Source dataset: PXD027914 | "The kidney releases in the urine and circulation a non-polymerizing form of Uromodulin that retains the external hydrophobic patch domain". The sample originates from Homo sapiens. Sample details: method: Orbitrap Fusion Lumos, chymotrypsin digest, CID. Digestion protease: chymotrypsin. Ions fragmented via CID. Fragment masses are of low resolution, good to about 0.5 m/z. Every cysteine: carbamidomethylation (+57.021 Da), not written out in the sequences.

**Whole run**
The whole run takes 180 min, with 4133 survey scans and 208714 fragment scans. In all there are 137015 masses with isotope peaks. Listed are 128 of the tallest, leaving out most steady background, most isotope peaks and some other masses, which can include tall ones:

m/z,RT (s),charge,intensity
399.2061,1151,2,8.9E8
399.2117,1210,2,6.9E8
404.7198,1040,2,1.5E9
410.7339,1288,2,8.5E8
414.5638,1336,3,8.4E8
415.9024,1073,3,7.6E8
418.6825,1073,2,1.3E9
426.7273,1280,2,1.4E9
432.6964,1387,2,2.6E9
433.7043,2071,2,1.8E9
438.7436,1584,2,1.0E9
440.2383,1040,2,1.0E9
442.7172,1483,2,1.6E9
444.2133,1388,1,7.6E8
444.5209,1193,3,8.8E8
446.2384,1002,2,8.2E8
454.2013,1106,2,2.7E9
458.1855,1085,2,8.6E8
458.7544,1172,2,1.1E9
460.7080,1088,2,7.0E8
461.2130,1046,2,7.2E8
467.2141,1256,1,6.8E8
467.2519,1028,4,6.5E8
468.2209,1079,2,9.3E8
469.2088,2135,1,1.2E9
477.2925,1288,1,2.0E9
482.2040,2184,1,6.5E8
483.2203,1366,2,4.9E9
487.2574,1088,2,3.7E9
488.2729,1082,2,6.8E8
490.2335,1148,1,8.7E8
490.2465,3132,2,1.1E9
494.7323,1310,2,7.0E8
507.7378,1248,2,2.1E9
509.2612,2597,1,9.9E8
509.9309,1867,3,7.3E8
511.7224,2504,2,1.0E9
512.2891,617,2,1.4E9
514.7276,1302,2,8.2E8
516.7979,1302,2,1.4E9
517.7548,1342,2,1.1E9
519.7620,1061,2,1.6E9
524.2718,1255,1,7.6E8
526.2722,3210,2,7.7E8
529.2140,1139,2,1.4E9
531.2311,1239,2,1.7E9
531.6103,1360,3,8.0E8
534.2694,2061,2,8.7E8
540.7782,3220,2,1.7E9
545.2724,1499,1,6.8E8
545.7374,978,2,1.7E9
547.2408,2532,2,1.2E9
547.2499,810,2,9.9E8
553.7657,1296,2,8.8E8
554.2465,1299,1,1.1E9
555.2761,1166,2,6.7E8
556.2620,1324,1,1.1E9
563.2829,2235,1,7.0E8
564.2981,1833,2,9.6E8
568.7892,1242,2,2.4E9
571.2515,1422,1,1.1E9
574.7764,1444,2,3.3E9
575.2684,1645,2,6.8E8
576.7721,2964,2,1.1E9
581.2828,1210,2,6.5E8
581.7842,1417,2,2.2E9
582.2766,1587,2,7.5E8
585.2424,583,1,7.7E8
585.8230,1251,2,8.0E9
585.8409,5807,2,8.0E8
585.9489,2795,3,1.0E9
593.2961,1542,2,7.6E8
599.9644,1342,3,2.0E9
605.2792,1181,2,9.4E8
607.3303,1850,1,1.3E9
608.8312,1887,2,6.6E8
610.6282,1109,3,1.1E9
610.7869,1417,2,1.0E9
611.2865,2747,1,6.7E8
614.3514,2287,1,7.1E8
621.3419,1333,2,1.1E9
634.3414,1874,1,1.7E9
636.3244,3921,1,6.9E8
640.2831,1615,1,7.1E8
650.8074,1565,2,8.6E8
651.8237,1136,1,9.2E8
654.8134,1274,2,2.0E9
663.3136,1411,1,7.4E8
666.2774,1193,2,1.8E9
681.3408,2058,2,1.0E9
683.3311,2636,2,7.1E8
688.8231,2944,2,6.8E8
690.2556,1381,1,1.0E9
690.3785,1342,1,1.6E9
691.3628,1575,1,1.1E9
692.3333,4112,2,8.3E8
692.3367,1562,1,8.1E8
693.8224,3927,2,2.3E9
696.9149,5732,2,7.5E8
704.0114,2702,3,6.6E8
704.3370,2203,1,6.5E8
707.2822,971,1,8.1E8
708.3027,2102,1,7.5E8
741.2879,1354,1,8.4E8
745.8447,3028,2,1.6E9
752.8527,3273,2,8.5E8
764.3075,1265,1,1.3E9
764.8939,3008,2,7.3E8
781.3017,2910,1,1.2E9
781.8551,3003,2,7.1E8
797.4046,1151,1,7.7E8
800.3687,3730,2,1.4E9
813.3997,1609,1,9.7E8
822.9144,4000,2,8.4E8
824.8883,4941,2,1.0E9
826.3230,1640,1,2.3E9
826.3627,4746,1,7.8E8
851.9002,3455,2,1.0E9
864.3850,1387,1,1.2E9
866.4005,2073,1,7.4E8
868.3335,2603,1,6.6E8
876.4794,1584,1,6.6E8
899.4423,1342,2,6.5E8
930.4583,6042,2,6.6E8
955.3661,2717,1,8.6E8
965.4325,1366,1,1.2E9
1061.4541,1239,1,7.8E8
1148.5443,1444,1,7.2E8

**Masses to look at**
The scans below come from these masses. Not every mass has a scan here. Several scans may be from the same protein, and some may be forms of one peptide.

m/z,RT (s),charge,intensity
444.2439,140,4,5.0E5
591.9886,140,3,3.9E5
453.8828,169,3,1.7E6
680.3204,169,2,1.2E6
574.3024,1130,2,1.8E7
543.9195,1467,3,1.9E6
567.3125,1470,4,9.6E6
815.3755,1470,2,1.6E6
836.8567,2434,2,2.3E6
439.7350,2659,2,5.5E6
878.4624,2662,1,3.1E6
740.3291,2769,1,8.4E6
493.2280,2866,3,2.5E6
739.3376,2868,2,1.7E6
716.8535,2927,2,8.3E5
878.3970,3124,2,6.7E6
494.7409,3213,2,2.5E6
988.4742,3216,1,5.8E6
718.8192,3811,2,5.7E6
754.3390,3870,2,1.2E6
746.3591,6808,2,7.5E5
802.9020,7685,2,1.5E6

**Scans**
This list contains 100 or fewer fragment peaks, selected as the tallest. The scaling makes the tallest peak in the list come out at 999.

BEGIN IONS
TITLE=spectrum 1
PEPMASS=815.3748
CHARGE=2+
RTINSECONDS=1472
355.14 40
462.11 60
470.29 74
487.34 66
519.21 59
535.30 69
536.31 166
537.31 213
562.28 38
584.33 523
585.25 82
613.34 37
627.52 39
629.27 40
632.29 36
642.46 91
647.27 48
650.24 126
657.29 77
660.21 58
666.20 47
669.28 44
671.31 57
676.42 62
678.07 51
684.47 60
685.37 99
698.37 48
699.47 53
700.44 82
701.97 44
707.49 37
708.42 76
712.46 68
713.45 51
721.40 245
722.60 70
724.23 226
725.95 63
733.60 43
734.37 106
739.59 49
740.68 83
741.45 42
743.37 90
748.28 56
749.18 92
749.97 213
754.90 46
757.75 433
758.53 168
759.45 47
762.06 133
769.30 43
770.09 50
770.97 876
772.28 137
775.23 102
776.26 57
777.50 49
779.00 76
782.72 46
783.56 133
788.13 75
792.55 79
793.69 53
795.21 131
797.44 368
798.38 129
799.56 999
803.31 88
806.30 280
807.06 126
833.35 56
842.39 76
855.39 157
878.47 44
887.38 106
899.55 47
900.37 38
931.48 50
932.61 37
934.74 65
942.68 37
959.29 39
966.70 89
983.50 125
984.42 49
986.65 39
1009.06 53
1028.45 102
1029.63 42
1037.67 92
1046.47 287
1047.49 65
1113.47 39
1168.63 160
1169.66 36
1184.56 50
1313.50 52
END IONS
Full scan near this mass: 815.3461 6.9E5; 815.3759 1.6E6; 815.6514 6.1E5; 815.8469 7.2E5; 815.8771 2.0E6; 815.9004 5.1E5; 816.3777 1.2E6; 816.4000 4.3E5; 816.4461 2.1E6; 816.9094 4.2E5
Fragment annotation: b4+ 462.11 | y4+ 487.34 | b5+ 519.21 | y5+ 584.33 | y5+ M+1 585.25 | b6-H2O+ 629.27 | y12++ 642.46 | b6+ 647.27 | y6+ 671.31 | b13++ 685.37 | b14++ 749.97 | y14++ 757.75 | b7+ 775.23 | b7+ M+1 776.26 | p-H2O++ 806.30 | y8+ 855.39 | a9+ 931.48 | y9+ 983.50 | y9+ M+1 984.42 | b10-H2O+ 1028.45 | b10-H2O+ M+1 1029.63 | b10+ 1046.47 | b10+ M+1 1047.49 | y11+ 1168.63 | y11+ M+1 1169.66
Hits:
1. DCADGKKPSSPPEEL: 99%
From: Urokinase-type plasminogen activator (PLAU, P00749)

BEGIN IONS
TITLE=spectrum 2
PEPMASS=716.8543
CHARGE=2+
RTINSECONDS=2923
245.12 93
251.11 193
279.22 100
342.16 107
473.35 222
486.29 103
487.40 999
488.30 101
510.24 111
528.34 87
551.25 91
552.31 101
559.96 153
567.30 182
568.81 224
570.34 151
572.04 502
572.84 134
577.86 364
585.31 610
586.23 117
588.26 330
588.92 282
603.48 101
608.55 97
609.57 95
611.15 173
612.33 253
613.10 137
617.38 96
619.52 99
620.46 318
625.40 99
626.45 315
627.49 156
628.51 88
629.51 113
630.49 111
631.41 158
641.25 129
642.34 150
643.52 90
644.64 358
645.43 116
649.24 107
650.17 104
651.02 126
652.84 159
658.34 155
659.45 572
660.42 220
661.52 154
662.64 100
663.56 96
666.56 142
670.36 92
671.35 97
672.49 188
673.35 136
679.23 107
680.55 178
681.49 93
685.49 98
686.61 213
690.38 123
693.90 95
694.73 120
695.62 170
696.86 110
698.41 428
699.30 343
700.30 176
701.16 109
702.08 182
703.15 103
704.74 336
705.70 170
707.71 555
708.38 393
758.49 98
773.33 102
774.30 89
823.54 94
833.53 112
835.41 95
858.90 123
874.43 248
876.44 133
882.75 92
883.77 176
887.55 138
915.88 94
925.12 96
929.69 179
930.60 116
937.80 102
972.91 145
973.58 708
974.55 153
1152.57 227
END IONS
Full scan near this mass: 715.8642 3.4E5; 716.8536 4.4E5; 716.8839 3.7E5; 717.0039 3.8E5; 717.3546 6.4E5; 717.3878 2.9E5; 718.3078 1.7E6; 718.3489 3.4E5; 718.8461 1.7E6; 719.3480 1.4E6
Fragment annotation: a2+ 251.11 | b2+ 279.22 | b4-H2O+ 486.29 | y9++ 577.86 | b10++ 626.45 | y10++ 659.45 | y5+ 672.49 | p-H2O++ 707.71 | b7+ 876.44 | b9+ 1152.57
Hits:
1. DYPKKEDYIVY: 99%
From: Urokinase-type plasminogen activator (PLAU, P00749)

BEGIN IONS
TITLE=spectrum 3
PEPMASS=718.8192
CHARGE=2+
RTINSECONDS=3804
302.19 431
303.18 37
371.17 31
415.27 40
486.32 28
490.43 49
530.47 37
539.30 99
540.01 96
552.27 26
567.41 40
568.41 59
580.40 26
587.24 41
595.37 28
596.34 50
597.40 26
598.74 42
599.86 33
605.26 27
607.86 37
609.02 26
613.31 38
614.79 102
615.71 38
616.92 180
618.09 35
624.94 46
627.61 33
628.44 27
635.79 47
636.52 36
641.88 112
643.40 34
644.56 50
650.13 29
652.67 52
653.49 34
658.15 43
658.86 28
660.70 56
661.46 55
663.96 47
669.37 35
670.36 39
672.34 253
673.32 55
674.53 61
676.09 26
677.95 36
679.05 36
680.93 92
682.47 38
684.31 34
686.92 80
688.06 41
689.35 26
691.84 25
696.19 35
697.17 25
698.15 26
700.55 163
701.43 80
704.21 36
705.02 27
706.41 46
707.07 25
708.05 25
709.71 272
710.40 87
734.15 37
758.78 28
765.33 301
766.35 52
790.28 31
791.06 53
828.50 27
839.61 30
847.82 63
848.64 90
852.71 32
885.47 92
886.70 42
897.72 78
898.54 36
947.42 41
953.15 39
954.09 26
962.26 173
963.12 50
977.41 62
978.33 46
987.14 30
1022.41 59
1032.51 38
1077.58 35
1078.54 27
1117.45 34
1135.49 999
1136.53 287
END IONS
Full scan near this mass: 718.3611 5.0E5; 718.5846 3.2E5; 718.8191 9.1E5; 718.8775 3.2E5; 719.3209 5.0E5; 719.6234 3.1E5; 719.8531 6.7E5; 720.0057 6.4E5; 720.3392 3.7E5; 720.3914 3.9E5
Fragment annotation: y2+ 302.19 | y3+ 415.27 | b5+ 552.27 | b11++ 616.92 | y5+ 672.34 | y5+ M+1 673.32 | p-H2O++ 709.71 | b7+ 765.33 | b7+ M+1 766.35 | y6+ 828.50 | y7+ 885.47 | b9+ 1022.41 | y8+ 1032.51 | b10-H2O+ 1117.45 | b10+ 1135.49 | b10+ M+1 1136.53
Hits:
1. STDTM(ox)GRPCLPW: 99%
From: Urokinase-type plasminogen activator (PLAU, P00749)

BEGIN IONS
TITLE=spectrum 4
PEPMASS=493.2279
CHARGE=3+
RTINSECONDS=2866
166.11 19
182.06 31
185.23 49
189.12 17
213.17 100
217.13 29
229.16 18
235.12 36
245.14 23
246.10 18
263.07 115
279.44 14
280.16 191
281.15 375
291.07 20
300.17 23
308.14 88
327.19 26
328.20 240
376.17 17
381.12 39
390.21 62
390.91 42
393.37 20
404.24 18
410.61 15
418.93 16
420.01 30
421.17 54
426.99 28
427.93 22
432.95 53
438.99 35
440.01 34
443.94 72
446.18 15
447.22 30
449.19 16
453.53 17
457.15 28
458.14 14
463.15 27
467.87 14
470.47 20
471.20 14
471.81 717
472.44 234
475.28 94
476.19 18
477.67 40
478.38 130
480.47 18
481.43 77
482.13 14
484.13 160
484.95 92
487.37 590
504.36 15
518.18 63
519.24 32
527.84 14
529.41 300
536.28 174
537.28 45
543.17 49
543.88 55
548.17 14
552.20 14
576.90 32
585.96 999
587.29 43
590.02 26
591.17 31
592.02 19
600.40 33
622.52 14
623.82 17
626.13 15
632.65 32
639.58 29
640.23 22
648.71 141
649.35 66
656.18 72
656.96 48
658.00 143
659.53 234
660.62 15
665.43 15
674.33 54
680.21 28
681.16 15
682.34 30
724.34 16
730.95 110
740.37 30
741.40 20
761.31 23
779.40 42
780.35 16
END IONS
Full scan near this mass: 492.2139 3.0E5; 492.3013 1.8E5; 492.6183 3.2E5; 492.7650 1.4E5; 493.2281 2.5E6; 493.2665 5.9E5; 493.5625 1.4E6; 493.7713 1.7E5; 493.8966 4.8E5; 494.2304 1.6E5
Fragment annotation: y1+ 182.06 | a2+ 280.16 | b2+ 308.14 | b3+ 421.17 | y7++ 471.81 | p-H2O+++ 487.37 | y8++ 529.41 | b4+ or y4-H2O+ 536.28 | y9++ 585.96 | b10++ 648.71 | y10++ 659.53 | y5+ 682.34 | y6+ 779.40 | y6+ M+1 780.35
Hits:
1. CFIDYPKKEDY: 99%
From: Urokinase-type plasminogen activator (PLAU, P00749)

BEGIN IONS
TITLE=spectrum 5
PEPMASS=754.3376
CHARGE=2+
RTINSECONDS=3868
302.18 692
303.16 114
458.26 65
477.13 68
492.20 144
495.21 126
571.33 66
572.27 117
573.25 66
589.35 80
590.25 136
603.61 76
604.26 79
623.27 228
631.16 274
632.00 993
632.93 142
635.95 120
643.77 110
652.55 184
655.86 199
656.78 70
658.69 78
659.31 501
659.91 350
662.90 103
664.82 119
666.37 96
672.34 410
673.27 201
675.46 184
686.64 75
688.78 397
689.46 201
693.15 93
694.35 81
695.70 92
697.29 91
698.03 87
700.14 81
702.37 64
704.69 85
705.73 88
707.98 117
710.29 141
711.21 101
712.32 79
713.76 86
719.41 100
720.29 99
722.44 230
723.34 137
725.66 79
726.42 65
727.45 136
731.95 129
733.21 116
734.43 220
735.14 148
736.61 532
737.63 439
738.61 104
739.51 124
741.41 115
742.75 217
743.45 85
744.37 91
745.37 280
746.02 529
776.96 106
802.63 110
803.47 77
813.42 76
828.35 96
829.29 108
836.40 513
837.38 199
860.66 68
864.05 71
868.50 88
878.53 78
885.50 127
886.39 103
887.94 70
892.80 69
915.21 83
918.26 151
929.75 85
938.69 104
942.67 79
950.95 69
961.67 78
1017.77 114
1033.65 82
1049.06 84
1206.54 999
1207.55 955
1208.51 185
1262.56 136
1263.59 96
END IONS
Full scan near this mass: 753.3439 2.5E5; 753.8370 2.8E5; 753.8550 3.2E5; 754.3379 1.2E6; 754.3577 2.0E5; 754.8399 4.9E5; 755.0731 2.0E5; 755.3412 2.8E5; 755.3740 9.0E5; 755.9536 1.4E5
Compared with scan 3, the neutral mass is about 71.04 Da heavier. Recurring here: that scan's y2+, y5+, y6+ and y7+. Shifted by that mass: scan 3's b5+ to 623.27 (b6+ here), b7+ to 836.40 (b8+ here), b10+ to 1206.54 (b11+ here).
Fragment annotation: y2+ 302.18 | b5-H2O+ 458.26 | b6+ 623.27 | y5+ 672.34 | y5+ M+1 673.27 | y11++ 675.46 | p-H2O++ 745.37 | y6+ 828.35 | b8+ 836.40 | b8+ M+1 837.38 | y7+ 885.50 | b11+ 1206.54 | b11+ M+1 1207.55
Hits:
1. ASTDTM(ox)GRPCLPW: 99%
From: Urokinase-type plasminogen activator (PLAU, P00749)

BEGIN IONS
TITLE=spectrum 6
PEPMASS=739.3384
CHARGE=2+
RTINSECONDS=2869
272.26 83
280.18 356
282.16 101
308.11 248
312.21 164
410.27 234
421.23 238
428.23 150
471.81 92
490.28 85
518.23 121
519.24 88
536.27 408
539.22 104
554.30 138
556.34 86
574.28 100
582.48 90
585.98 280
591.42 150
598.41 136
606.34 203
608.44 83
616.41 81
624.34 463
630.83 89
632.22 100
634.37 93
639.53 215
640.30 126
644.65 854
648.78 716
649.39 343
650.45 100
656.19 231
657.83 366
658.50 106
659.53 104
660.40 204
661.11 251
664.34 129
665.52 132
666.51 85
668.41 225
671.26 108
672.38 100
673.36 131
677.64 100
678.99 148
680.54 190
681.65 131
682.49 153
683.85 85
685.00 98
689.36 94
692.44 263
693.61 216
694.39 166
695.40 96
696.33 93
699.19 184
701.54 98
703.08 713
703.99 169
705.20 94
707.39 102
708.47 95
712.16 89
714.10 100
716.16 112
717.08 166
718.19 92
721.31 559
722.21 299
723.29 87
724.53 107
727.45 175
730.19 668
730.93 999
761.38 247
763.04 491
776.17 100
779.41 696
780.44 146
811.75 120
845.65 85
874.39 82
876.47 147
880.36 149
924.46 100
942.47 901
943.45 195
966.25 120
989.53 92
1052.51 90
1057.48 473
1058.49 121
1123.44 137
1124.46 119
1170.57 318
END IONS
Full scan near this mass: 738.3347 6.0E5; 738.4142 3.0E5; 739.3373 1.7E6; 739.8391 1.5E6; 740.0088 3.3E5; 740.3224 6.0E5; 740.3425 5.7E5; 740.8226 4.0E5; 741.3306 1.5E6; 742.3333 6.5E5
The same neutral mass as scan 4, at another charge and at about the same time. Shared peaks include scan 4's b2+, b3+, b10++, y5+, y6+ and y9++.
Fragment annotation: a2+ 280.18 | b2+ 308.11 | b3+ 421.23 | b4-H2O+ 518.23 | b4+ 536.27 | y4+ 554.30 | y9++ 585.98 | b10++ 648.78 | y5-H2O+ 664.34 | y5+ 682.49 | p-H2O++ 730.19 | y6-H2O+ 761.38 | y6+ 779.41 | y6+ M+1 780.44 | b7+ 924.46 | y7+ 942.47 | y7+ M+1 943.45 | b8+ 1052.51 | y8+ 1057.48 | y8+ M+1 1058.49 | y9+ 1170.57
Hits:
1. CFIDYPKKEDY: 99%
From: Urokinase-type plasminogen activator (PLAU, P00749)

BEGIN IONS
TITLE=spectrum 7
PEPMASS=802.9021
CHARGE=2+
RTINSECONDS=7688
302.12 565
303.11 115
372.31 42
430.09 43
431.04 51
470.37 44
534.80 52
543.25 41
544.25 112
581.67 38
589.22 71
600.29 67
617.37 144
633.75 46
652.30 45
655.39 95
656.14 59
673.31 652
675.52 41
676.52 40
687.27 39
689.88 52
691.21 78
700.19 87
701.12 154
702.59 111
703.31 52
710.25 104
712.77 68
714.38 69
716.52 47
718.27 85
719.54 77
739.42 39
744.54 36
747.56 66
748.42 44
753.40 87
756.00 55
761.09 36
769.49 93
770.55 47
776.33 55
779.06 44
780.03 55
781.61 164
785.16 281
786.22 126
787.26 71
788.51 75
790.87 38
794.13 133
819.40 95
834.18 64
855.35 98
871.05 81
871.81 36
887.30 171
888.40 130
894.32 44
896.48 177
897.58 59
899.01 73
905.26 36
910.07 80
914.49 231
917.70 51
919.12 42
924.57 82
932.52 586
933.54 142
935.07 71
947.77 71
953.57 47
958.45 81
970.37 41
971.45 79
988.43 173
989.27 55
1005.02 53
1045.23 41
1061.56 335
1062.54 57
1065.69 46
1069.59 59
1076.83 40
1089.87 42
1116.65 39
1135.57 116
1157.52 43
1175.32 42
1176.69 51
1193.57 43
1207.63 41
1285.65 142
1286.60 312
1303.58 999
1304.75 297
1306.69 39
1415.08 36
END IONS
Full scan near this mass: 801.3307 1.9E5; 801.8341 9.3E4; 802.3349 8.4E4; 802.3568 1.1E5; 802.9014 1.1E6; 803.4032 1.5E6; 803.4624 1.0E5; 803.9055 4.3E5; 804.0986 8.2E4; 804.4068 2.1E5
Fragment annotation: y2+ 302.12 | b5+ 470.37 | y4+ 544.25 | b6+ 617.37 | y5+ 673.31 | b7+ 718.27 | p-H2O++ 794.13 | b8+ 819.40 | y7+ 887.30 | b9-H2O+ 914.49 | b9+ 932.52 | b9+ M+1 933.54 | y8-H2O+ 970.37 | y8-NH3+ 971.45 | y8+ 988.43 | y8+ M+1 989.27 | b10+ 1061.56 | b10+ M+1 1062.54 | y9+ 1135.57 | b11-H2O+ 1157.52 | b12-H2O+ 1285.65 | b12-NH3+ 1286.60 | b12+ 1303.58 | b12+ M+1 1304.75
Hits:
1. IIGGEFTTIENQPW: 99%
From: Urokinase-type plasminogen activator (PLAU, P00749)

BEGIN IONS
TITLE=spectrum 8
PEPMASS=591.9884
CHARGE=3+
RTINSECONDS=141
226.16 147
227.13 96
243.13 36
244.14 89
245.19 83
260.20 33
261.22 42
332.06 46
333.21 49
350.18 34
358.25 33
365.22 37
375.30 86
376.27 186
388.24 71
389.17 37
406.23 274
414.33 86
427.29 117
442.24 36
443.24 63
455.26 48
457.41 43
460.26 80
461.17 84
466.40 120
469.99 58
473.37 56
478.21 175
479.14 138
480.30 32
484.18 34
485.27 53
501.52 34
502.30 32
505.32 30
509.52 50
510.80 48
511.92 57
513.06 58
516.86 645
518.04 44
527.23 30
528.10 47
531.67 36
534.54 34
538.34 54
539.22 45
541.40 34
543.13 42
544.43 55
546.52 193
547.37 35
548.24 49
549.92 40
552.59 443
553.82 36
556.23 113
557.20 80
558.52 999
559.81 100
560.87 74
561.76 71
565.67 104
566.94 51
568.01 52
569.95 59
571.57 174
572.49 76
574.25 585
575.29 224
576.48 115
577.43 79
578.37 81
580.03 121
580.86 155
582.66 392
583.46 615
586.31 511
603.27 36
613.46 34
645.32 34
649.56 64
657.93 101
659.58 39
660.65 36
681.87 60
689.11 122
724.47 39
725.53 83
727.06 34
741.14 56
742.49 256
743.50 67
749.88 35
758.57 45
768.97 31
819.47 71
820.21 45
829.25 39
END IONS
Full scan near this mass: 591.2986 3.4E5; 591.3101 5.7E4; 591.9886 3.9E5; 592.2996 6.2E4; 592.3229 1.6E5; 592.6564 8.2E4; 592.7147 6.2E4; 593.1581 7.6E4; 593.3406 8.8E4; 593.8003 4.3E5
Fragment annotation: y4+ 460.26 | b8++ 478.21 | b4+ 485.27 | y9++ 516.86 | b14+++ 552.59 | b9++ 558.52 | p-H2O+++ 586.31 | b5+ 613.46 | b11++ 657.93 | y12++ 689.11 | b6+ 742.49 | b6+ M+1 743.50
Hits:
1. KIRSKEGRCAQPSRT: 99%
From: Urokinase-type plasminogen activator (PLAU, P00749)

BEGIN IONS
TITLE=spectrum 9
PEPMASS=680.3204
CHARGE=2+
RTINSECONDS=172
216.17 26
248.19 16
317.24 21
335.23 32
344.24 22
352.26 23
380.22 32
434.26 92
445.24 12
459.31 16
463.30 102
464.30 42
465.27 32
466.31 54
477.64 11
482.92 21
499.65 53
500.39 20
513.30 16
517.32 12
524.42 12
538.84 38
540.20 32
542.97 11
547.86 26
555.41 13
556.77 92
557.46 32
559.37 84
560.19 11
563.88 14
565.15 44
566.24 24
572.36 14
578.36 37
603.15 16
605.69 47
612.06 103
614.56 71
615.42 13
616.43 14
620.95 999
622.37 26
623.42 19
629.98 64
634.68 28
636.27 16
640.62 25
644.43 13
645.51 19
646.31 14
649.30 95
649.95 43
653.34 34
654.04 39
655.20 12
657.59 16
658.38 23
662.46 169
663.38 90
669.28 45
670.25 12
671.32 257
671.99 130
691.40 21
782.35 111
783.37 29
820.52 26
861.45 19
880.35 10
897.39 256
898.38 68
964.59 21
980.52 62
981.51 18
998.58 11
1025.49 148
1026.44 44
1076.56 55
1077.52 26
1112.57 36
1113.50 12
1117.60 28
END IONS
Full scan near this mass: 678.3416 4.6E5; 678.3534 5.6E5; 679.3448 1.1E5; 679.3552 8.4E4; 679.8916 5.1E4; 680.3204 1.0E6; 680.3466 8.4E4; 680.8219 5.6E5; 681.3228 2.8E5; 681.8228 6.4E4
Fragment annotation: y3-H2O+ 317.24 | y3+ 335.23 | a4+ 352.26 | b4+ 380.22 | y4+ 463.30 | y4+ M+1 464.30 | b5+ 540.20 | b10++ 556.77 | y9++ 559.37 | y5+ 578.36 | b11++ 620.95 | b6+ 669.28 | b6+ M+1 670.25 | p-H2O++ 671.32 | y6+ 691.40 | b7+ 782.35 | b7+ M+1 783.37 | y7+ 820.52 | b8+ 897.39 | b8+ M+1 898.38 | y8+ 980.52 | y8+ M+1 981.51 | b9+ 1025.49 | b9+ M+1 1026.44 | b10+ 1112.57 | b10+ M+1 1113.50 | y9+ 1117.60
Hits:
1. GGQHCEIDKSKT: 99%
From: Urokinase-type plasminogen activator (PLAU, P00749)

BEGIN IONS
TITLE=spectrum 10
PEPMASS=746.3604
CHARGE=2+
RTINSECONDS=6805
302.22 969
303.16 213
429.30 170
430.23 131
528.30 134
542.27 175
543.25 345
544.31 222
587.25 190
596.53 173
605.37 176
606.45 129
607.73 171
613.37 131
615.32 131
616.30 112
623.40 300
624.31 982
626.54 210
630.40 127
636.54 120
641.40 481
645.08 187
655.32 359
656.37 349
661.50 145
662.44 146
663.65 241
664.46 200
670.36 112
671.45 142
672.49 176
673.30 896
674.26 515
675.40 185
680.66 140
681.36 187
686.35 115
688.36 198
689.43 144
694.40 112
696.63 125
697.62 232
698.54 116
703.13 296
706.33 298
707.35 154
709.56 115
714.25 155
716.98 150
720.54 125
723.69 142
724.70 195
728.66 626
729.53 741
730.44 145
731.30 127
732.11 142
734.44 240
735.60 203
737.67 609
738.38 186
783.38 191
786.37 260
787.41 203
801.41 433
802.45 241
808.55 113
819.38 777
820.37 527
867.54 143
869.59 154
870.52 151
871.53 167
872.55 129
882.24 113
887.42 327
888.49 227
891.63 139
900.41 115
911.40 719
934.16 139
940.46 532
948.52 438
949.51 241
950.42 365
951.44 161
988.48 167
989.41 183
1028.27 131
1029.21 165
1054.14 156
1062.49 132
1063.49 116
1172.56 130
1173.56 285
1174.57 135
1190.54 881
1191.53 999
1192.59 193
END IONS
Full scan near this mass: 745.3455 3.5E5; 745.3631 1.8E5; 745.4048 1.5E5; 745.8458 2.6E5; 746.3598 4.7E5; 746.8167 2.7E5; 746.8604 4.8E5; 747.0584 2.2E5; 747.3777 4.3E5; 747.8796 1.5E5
Relative to scan 7, the neutral mass is about 113.08 Da lighter. Shared peaks include that scan's y2+, y5+, y7+ and y8+. Moved by the same mass: scan 7's b7+ to 605.37 (b6+ here), b8+ to 706.33 (b7+ here), b9+ to 819.38 (b8+ here), b10+ to 948.52 (b9+ here), b12+ to 1190.54 (b11+ here).
Fragment annotation: y2+ 302.22 | y3+ 430.23 | b6-H2O+ 587.25 | b6+ 605.37 | y5+ 673.30 | y5+ M+1 674.26 | b7-H2O+ 688.36 | b7+ 706.33 | b7+ M+1 707.35 | p-H2O++ 737.67 | y6+ 786.37 | b8-H2O+ 801.41 | b8-H2O+ M+1 802.45 | b8+ 819.38 | b8+ M+1 820.37 | y7+ 887.42 | y7+ M+1 888.49 | b9+ 948.52 | b9+ M+1 949.51 | y8+ 988.48 | b10+ 1062.49 | b11-H2O+ 1172.56 | b11-NH3+ 1173.56 | b11-NH3+ M+1 1174.57 | b11+ 1190.54
Hits:
1. IGGEFTTIENQPW: 99%
From: Urokinase-type plasminogen activator (PLAU, P00749)

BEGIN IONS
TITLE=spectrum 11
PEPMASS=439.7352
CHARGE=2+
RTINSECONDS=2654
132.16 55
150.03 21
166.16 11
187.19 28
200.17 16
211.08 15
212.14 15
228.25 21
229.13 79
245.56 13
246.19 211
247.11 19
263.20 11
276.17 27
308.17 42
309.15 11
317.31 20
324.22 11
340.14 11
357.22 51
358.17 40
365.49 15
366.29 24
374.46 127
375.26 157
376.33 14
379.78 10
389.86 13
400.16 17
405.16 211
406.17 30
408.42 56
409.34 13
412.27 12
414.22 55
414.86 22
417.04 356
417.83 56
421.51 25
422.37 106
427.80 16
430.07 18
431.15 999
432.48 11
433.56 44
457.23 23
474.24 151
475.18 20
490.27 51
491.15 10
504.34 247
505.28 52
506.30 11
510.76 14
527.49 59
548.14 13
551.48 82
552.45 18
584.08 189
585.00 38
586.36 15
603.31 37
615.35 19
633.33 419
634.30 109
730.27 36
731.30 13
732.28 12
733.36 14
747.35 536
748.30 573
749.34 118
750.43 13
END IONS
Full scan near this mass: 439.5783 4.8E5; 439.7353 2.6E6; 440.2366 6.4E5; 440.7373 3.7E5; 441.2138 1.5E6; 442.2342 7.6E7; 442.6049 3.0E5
Fragment annotation: y1+ 132.16 | y2-H2O+ 228.25 | y2-NH3+ 229.13 | y2+ 246.19 | b2+ 276.17 | y3-H2O+ 357.22 | b6++ 374.46 | y3+ 375.26 | y3+ M+1 376.33 | b3+ 405.16 | b3+ M+1 406.17 | p-H2O++ 431.15 | y4-NH3+ 457.23 | y4+ 474.24 | y4+ M+1 475.18 | b4+ 504.34 | b4+ M+1 505.28 | y5+ 603.31 | b5+ 633.33 | b5+ M+1 634.30 | b6-NH3+ 730.27 | b6-NH3+ M+1 731.30 | b6+ 747.35
Hits:
1. KFEVENL: 99%
From: Urokinase-type plasminogen activator (PLAU, P00749)

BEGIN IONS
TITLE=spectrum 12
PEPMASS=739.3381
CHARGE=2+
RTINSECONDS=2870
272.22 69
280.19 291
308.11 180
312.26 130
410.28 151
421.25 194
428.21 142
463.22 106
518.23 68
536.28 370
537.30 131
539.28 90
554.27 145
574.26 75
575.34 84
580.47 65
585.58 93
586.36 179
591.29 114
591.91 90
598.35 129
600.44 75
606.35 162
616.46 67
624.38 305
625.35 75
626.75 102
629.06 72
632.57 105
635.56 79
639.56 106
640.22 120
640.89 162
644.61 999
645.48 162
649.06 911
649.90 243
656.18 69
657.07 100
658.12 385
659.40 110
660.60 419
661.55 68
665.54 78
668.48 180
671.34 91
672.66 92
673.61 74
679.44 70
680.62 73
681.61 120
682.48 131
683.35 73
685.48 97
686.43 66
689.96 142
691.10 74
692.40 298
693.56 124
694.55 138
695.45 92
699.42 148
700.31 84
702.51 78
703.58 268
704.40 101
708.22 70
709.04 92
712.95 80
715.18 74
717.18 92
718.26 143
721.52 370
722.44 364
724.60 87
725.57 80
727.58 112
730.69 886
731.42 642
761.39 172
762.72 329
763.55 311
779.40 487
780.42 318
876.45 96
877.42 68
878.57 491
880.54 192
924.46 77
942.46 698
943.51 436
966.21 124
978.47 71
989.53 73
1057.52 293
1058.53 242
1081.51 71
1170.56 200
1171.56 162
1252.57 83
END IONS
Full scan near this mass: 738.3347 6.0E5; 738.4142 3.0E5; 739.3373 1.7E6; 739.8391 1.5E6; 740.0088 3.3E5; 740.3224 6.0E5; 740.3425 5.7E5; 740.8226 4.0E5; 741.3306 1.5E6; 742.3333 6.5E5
The same neutral mass as scan 4, at another charge and at about the same time. Shared peaks include scan 4's b2+, b3+, b10++, y5+, y6+ and y10++.
Fragment annotation: a2+ 280.19 | b2+ 308.11 | b3+ 421.25 | b4-H2O+ 518.23 | b4+ 536.28 | b4+ M+1 537.30 | y4+ 554.27 | b10++ 649.06 | y10++ 659.40 | a5+ 671.34 | y5+ 682.48 | y5+ M+1 683.35 | b5+ 699.42 | b5+ M+1 700.31 | p-H2O++ 730.69 | y6-H2O+ 761.39 | y6+ 779.40 | y6+ M+1 780.42 | y7+ 942.46 | y7+ M+1 943.51 | y8+ 1057.52 | y8+ M+1 1058.53 | y9+ 1170.56 | y9+ M+1 1171.56
Hits:
1. CFIDYPKKEDY: 99%
From: Urokinase-type plasminogen activator (PLAU, P00749)

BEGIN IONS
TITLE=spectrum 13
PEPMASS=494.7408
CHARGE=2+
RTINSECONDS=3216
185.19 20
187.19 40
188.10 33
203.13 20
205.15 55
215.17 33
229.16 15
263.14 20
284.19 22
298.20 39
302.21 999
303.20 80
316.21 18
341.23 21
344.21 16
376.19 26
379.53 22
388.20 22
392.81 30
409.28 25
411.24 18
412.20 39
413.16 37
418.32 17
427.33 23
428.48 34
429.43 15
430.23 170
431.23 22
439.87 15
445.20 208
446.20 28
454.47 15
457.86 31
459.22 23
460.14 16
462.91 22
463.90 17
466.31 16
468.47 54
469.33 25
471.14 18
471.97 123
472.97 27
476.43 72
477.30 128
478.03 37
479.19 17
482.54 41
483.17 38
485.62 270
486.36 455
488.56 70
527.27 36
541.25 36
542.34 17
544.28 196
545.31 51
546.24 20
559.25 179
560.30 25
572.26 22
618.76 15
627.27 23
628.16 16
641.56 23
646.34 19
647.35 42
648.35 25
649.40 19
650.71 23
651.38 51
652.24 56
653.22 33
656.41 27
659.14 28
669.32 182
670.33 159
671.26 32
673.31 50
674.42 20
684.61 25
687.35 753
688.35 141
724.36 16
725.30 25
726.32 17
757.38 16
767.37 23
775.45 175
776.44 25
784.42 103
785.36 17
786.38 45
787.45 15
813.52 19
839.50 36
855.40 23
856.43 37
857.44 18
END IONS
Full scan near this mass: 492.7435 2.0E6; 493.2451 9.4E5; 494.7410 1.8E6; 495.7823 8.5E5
Against scan 10, the neutral mass is about 503.24 Da lighter. The peaks in common include scan 10's y2+, y3+, y5+ and y6+. Shifted by that mass: scan 10's b7+ to 203.13 (b2+ here), b9+ to 445.20 (b4+ here), b10+ to 559.25 (b5+ here), b11+ to 687.35 (b6+ here).
Fragment annotation: b2+ 203.13 | y1+ 205.15 | y2-H2O+ 284.19 | b3-H2O+ 298.20 | y2+ 302.21 | y3-H2O+ 412.20 | b4-H2O+ 427.33 | y3+ 430.23 | y3+ M+1 431.23 | b4+ 445.20 | b4+ M+1 446.20 | p-H2O++ 485.62 | y4-NH3+ 527.27 | b5-H2O+ 541.25 | y4+ 544.28 | y4+ M+1 545.31 | b5+ 559.25 | b5+ M+1 560.30 | b6-H2O+ 669.32 | y5+ 673.31 | y5+ M+1 674.42 | b6+ 687.35 | b6+ M+1 688.35 | b7-NH3+ 767.37 | b7+ 784.42 | b7+ M+1 785.36 | y6+ 786.38 | y6+ M+1 787.45
Hits:
1. TTIENQPW: 99%
From: Urokinase-type plasminogen activator (PLAU, P00749)

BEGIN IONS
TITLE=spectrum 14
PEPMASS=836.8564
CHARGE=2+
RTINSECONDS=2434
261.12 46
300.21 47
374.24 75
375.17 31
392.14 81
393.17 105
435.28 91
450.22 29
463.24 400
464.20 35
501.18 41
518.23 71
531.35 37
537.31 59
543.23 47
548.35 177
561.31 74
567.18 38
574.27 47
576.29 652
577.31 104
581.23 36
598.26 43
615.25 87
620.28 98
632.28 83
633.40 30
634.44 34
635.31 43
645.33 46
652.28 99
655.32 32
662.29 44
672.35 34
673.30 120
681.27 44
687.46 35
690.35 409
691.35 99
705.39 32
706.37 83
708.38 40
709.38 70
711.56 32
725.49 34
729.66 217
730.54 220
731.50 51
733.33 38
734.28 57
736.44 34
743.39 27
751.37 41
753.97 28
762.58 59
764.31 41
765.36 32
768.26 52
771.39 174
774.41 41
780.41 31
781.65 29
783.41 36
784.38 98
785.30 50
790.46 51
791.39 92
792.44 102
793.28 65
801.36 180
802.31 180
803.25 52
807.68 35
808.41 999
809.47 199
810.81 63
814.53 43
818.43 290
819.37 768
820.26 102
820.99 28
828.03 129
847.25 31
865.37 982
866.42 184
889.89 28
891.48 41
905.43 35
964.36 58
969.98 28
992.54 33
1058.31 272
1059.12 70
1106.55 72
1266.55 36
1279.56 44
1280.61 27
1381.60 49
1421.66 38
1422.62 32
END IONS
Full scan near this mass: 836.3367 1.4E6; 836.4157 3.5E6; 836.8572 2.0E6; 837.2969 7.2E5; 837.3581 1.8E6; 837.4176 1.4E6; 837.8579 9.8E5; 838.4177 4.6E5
Fragment annotation: y4+ 567.18 | b5+ 581.23 | y10++ 615.25 | b6+ 709.38 | y6+ 768.26 | b13++ 771.39 | y13-H2O++ 784.38 | b7-H2O+ 790.46 | b7-NH3+ 791.39 | b7+ 808.41 | b7+ M+1 809.47 | p-H2O++ 828.03 | y7-H2O+ 847.25 | y7+ 865.37 | y7+ M+1 866.42 | b8+ 905.43 | y8+ 964.36 | b9+ 992.54 | b10+ 1106.55 | b11+ 1266.55 | b12+ 1381.60
Hits:
1. SNELHQVPSNCDCL: 99%
From: Urokinase-type plasminogen activator (PLAU, P00749)

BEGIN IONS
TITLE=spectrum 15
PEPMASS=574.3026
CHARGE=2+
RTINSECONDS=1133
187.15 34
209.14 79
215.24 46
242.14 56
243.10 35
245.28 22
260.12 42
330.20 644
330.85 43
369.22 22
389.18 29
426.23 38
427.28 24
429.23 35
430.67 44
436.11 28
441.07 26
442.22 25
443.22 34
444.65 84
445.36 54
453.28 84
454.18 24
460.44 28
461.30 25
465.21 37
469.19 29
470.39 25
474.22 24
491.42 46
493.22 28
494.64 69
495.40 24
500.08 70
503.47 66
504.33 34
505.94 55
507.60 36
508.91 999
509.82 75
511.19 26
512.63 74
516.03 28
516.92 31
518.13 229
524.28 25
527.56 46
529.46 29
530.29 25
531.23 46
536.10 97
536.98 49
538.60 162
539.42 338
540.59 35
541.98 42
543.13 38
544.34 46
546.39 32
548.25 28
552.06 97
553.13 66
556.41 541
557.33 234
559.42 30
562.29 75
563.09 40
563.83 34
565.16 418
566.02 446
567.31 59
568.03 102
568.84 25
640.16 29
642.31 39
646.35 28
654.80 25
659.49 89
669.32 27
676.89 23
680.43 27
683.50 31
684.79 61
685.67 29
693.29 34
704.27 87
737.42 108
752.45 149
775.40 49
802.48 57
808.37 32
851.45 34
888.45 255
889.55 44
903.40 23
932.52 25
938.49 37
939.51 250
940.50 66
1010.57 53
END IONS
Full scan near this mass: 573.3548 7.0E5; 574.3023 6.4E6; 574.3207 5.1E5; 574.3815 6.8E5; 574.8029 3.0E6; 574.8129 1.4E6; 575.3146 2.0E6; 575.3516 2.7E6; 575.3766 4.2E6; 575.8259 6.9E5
Fragment annotation: b2+ 209.14 | y2-H2O+ 242.14 | y2+ 260.12 | b8++ 444.65 | b9++ 508.91 | y5+ 559.42 | p-H2O++ 565.16 | y6+ 646.35 | b6+ 704.27 | b7+ 775.40 | y7+ 802.48 | b8+ 888.45 | b8+ M+1 889.55 | y8+ 939.51 | y8+ M+1 940.50 | y9+ 1010.57
Hits:
1. HAHRSDALQL: 99%
From: Urokinase-type plasminogen activator (PLAU, P00749)

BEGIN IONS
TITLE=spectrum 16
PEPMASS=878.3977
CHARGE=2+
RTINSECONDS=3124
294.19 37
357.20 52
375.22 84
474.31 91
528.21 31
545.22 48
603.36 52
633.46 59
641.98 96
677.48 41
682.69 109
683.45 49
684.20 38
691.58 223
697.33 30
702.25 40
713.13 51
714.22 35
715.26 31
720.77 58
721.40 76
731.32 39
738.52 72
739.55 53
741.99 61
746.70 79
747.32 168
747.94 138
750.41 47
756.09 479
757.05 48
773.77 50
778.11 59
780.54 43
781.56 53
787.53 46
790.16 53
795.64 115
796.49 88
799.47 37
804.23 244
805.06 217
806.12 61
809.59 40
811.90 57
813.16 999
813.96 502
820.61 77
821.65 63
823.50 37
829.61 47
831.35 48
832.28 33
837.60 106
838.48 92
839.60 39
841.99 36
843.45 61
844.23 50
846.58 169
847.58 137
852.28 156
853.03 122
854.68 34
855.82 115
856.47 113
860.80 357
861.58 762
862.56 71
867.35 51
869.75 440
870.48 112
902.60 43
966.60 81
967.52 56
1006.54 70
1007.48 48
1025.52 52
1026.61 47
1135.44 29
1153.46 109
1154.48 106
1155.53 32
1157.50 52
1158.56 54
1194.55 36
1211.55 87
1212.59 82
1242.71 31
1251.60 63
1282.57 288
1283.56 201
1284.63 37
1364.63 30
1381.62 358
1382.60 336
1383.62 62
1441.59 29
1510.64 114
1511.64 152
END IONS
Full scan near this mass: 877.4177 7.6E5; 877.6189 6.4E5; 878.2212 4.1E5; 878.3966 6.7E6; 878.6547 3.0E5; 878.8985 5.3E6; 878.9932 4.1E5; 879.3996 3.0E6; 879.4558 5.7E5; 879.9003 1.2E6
Relative to scan 11, this peptide measures about 877.32 Da heavier. The peaks in common include scan 11's y3+, y4+ and y5+. Shifted by that mass, divided by the ion's charge: that scan's b2+ to 1153.46 (b10+ here), b3+ to 1282.57 (b11+ here), b4+ to 1381.62 (b12+ here), b5+ to 1510.64 (b13+ here), b6++ to 813.16 (b14++ here).
Fragment annotation: y3-H2O+ 357.20 | y3+ 375.22 | y4+ 474.31 | b5-NH3+ 528.21 | b5+ 545.22 | y5+ 603.36 | b11++ 641.98 | b12++ 691.58 | b7+ 731.32 | y6+ 750.41 | b13++ 756.09 | b14++ 813.16 | p-H2O++ 869.75 | b9+ 1006.54 | y8+ 1025.52 | b10-H2O+ 1135.44 | b10+ 1153.46 | y10-NH3+ 1194.55 | y10+ 1211.55 | y10+ M+1 1212.59 | b11+ 1282.57 | b11+ M+1 1283.56 | b12-NH3+ 1364.63 | b12+ 1381.62 | b12+ M+1 1382.60 | b13+ 1510.64
Hits:
1. NSNTQGEM(ox)KFEVENL: 99%
From: Urokinase-type plasminogen activator (PLAU, P00749)

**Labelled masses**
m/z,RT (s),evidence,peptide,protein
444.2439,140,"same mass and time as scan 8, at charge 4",KIRSKEGRCAQPSRT,PLAU
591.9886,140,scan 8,KIRSKEGRCAQPSRT,PLAU
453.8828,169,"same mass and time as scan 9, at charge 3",GGQHCEIDKSKT,PLAU
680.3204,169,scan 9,GGQHCEIDKSKT,PLAU
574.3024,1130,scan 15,HAHRSDALQL,PLAU
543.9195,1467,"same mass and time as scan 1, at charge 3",DCADGKKPSSPPEEL,PLAU
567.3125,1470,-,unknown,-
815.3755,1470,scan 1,DCADGKKPSSPPEEL,PLAU
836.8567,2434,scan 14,SNELHQVPSNCDCL,PLAU
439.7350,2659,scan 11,KFEVENL,PLAU
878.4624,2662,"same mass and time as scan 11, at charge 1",KFEVENL,PLAU
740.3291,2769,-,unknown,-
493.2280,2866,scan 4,CFIDYPKKEDY,PLAU
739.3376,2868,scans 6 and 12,CFIDYPKKEDY,PLAU
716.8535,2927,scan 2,DYPKKEDYIVY,PLAU
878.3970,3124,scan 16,NSNTQGEM(ox)KFEVENL,PLAU
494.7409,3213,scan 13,TTIENQPW,PLAU
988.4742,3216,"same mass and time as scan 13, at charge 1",TTIENQPW,PLAU
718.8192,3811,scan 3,STDTM(ox)GRPCLPW,PLAU
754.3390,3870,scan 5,ASTDTM(ox)GRPCLPW,PLAU
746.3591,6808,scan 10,IGGEFTTIENQPW,PLAU
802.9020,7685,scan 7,IIGGEFTTIENQPW,PLAU

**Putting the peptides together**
- Scans 1, 2, 3, 4, 5, 6, 7, 8, 9, 10, 11, 12, 13, 14, 15 and 16: 14 peptides of Urokinase-type plasminogen activator (PLAU, P00749). These scans cover residues 21-34, 58-69, 82-94, 105-114, 150-164, 179-192, 225-238, 245-259 and 280-294 of its 431 residues.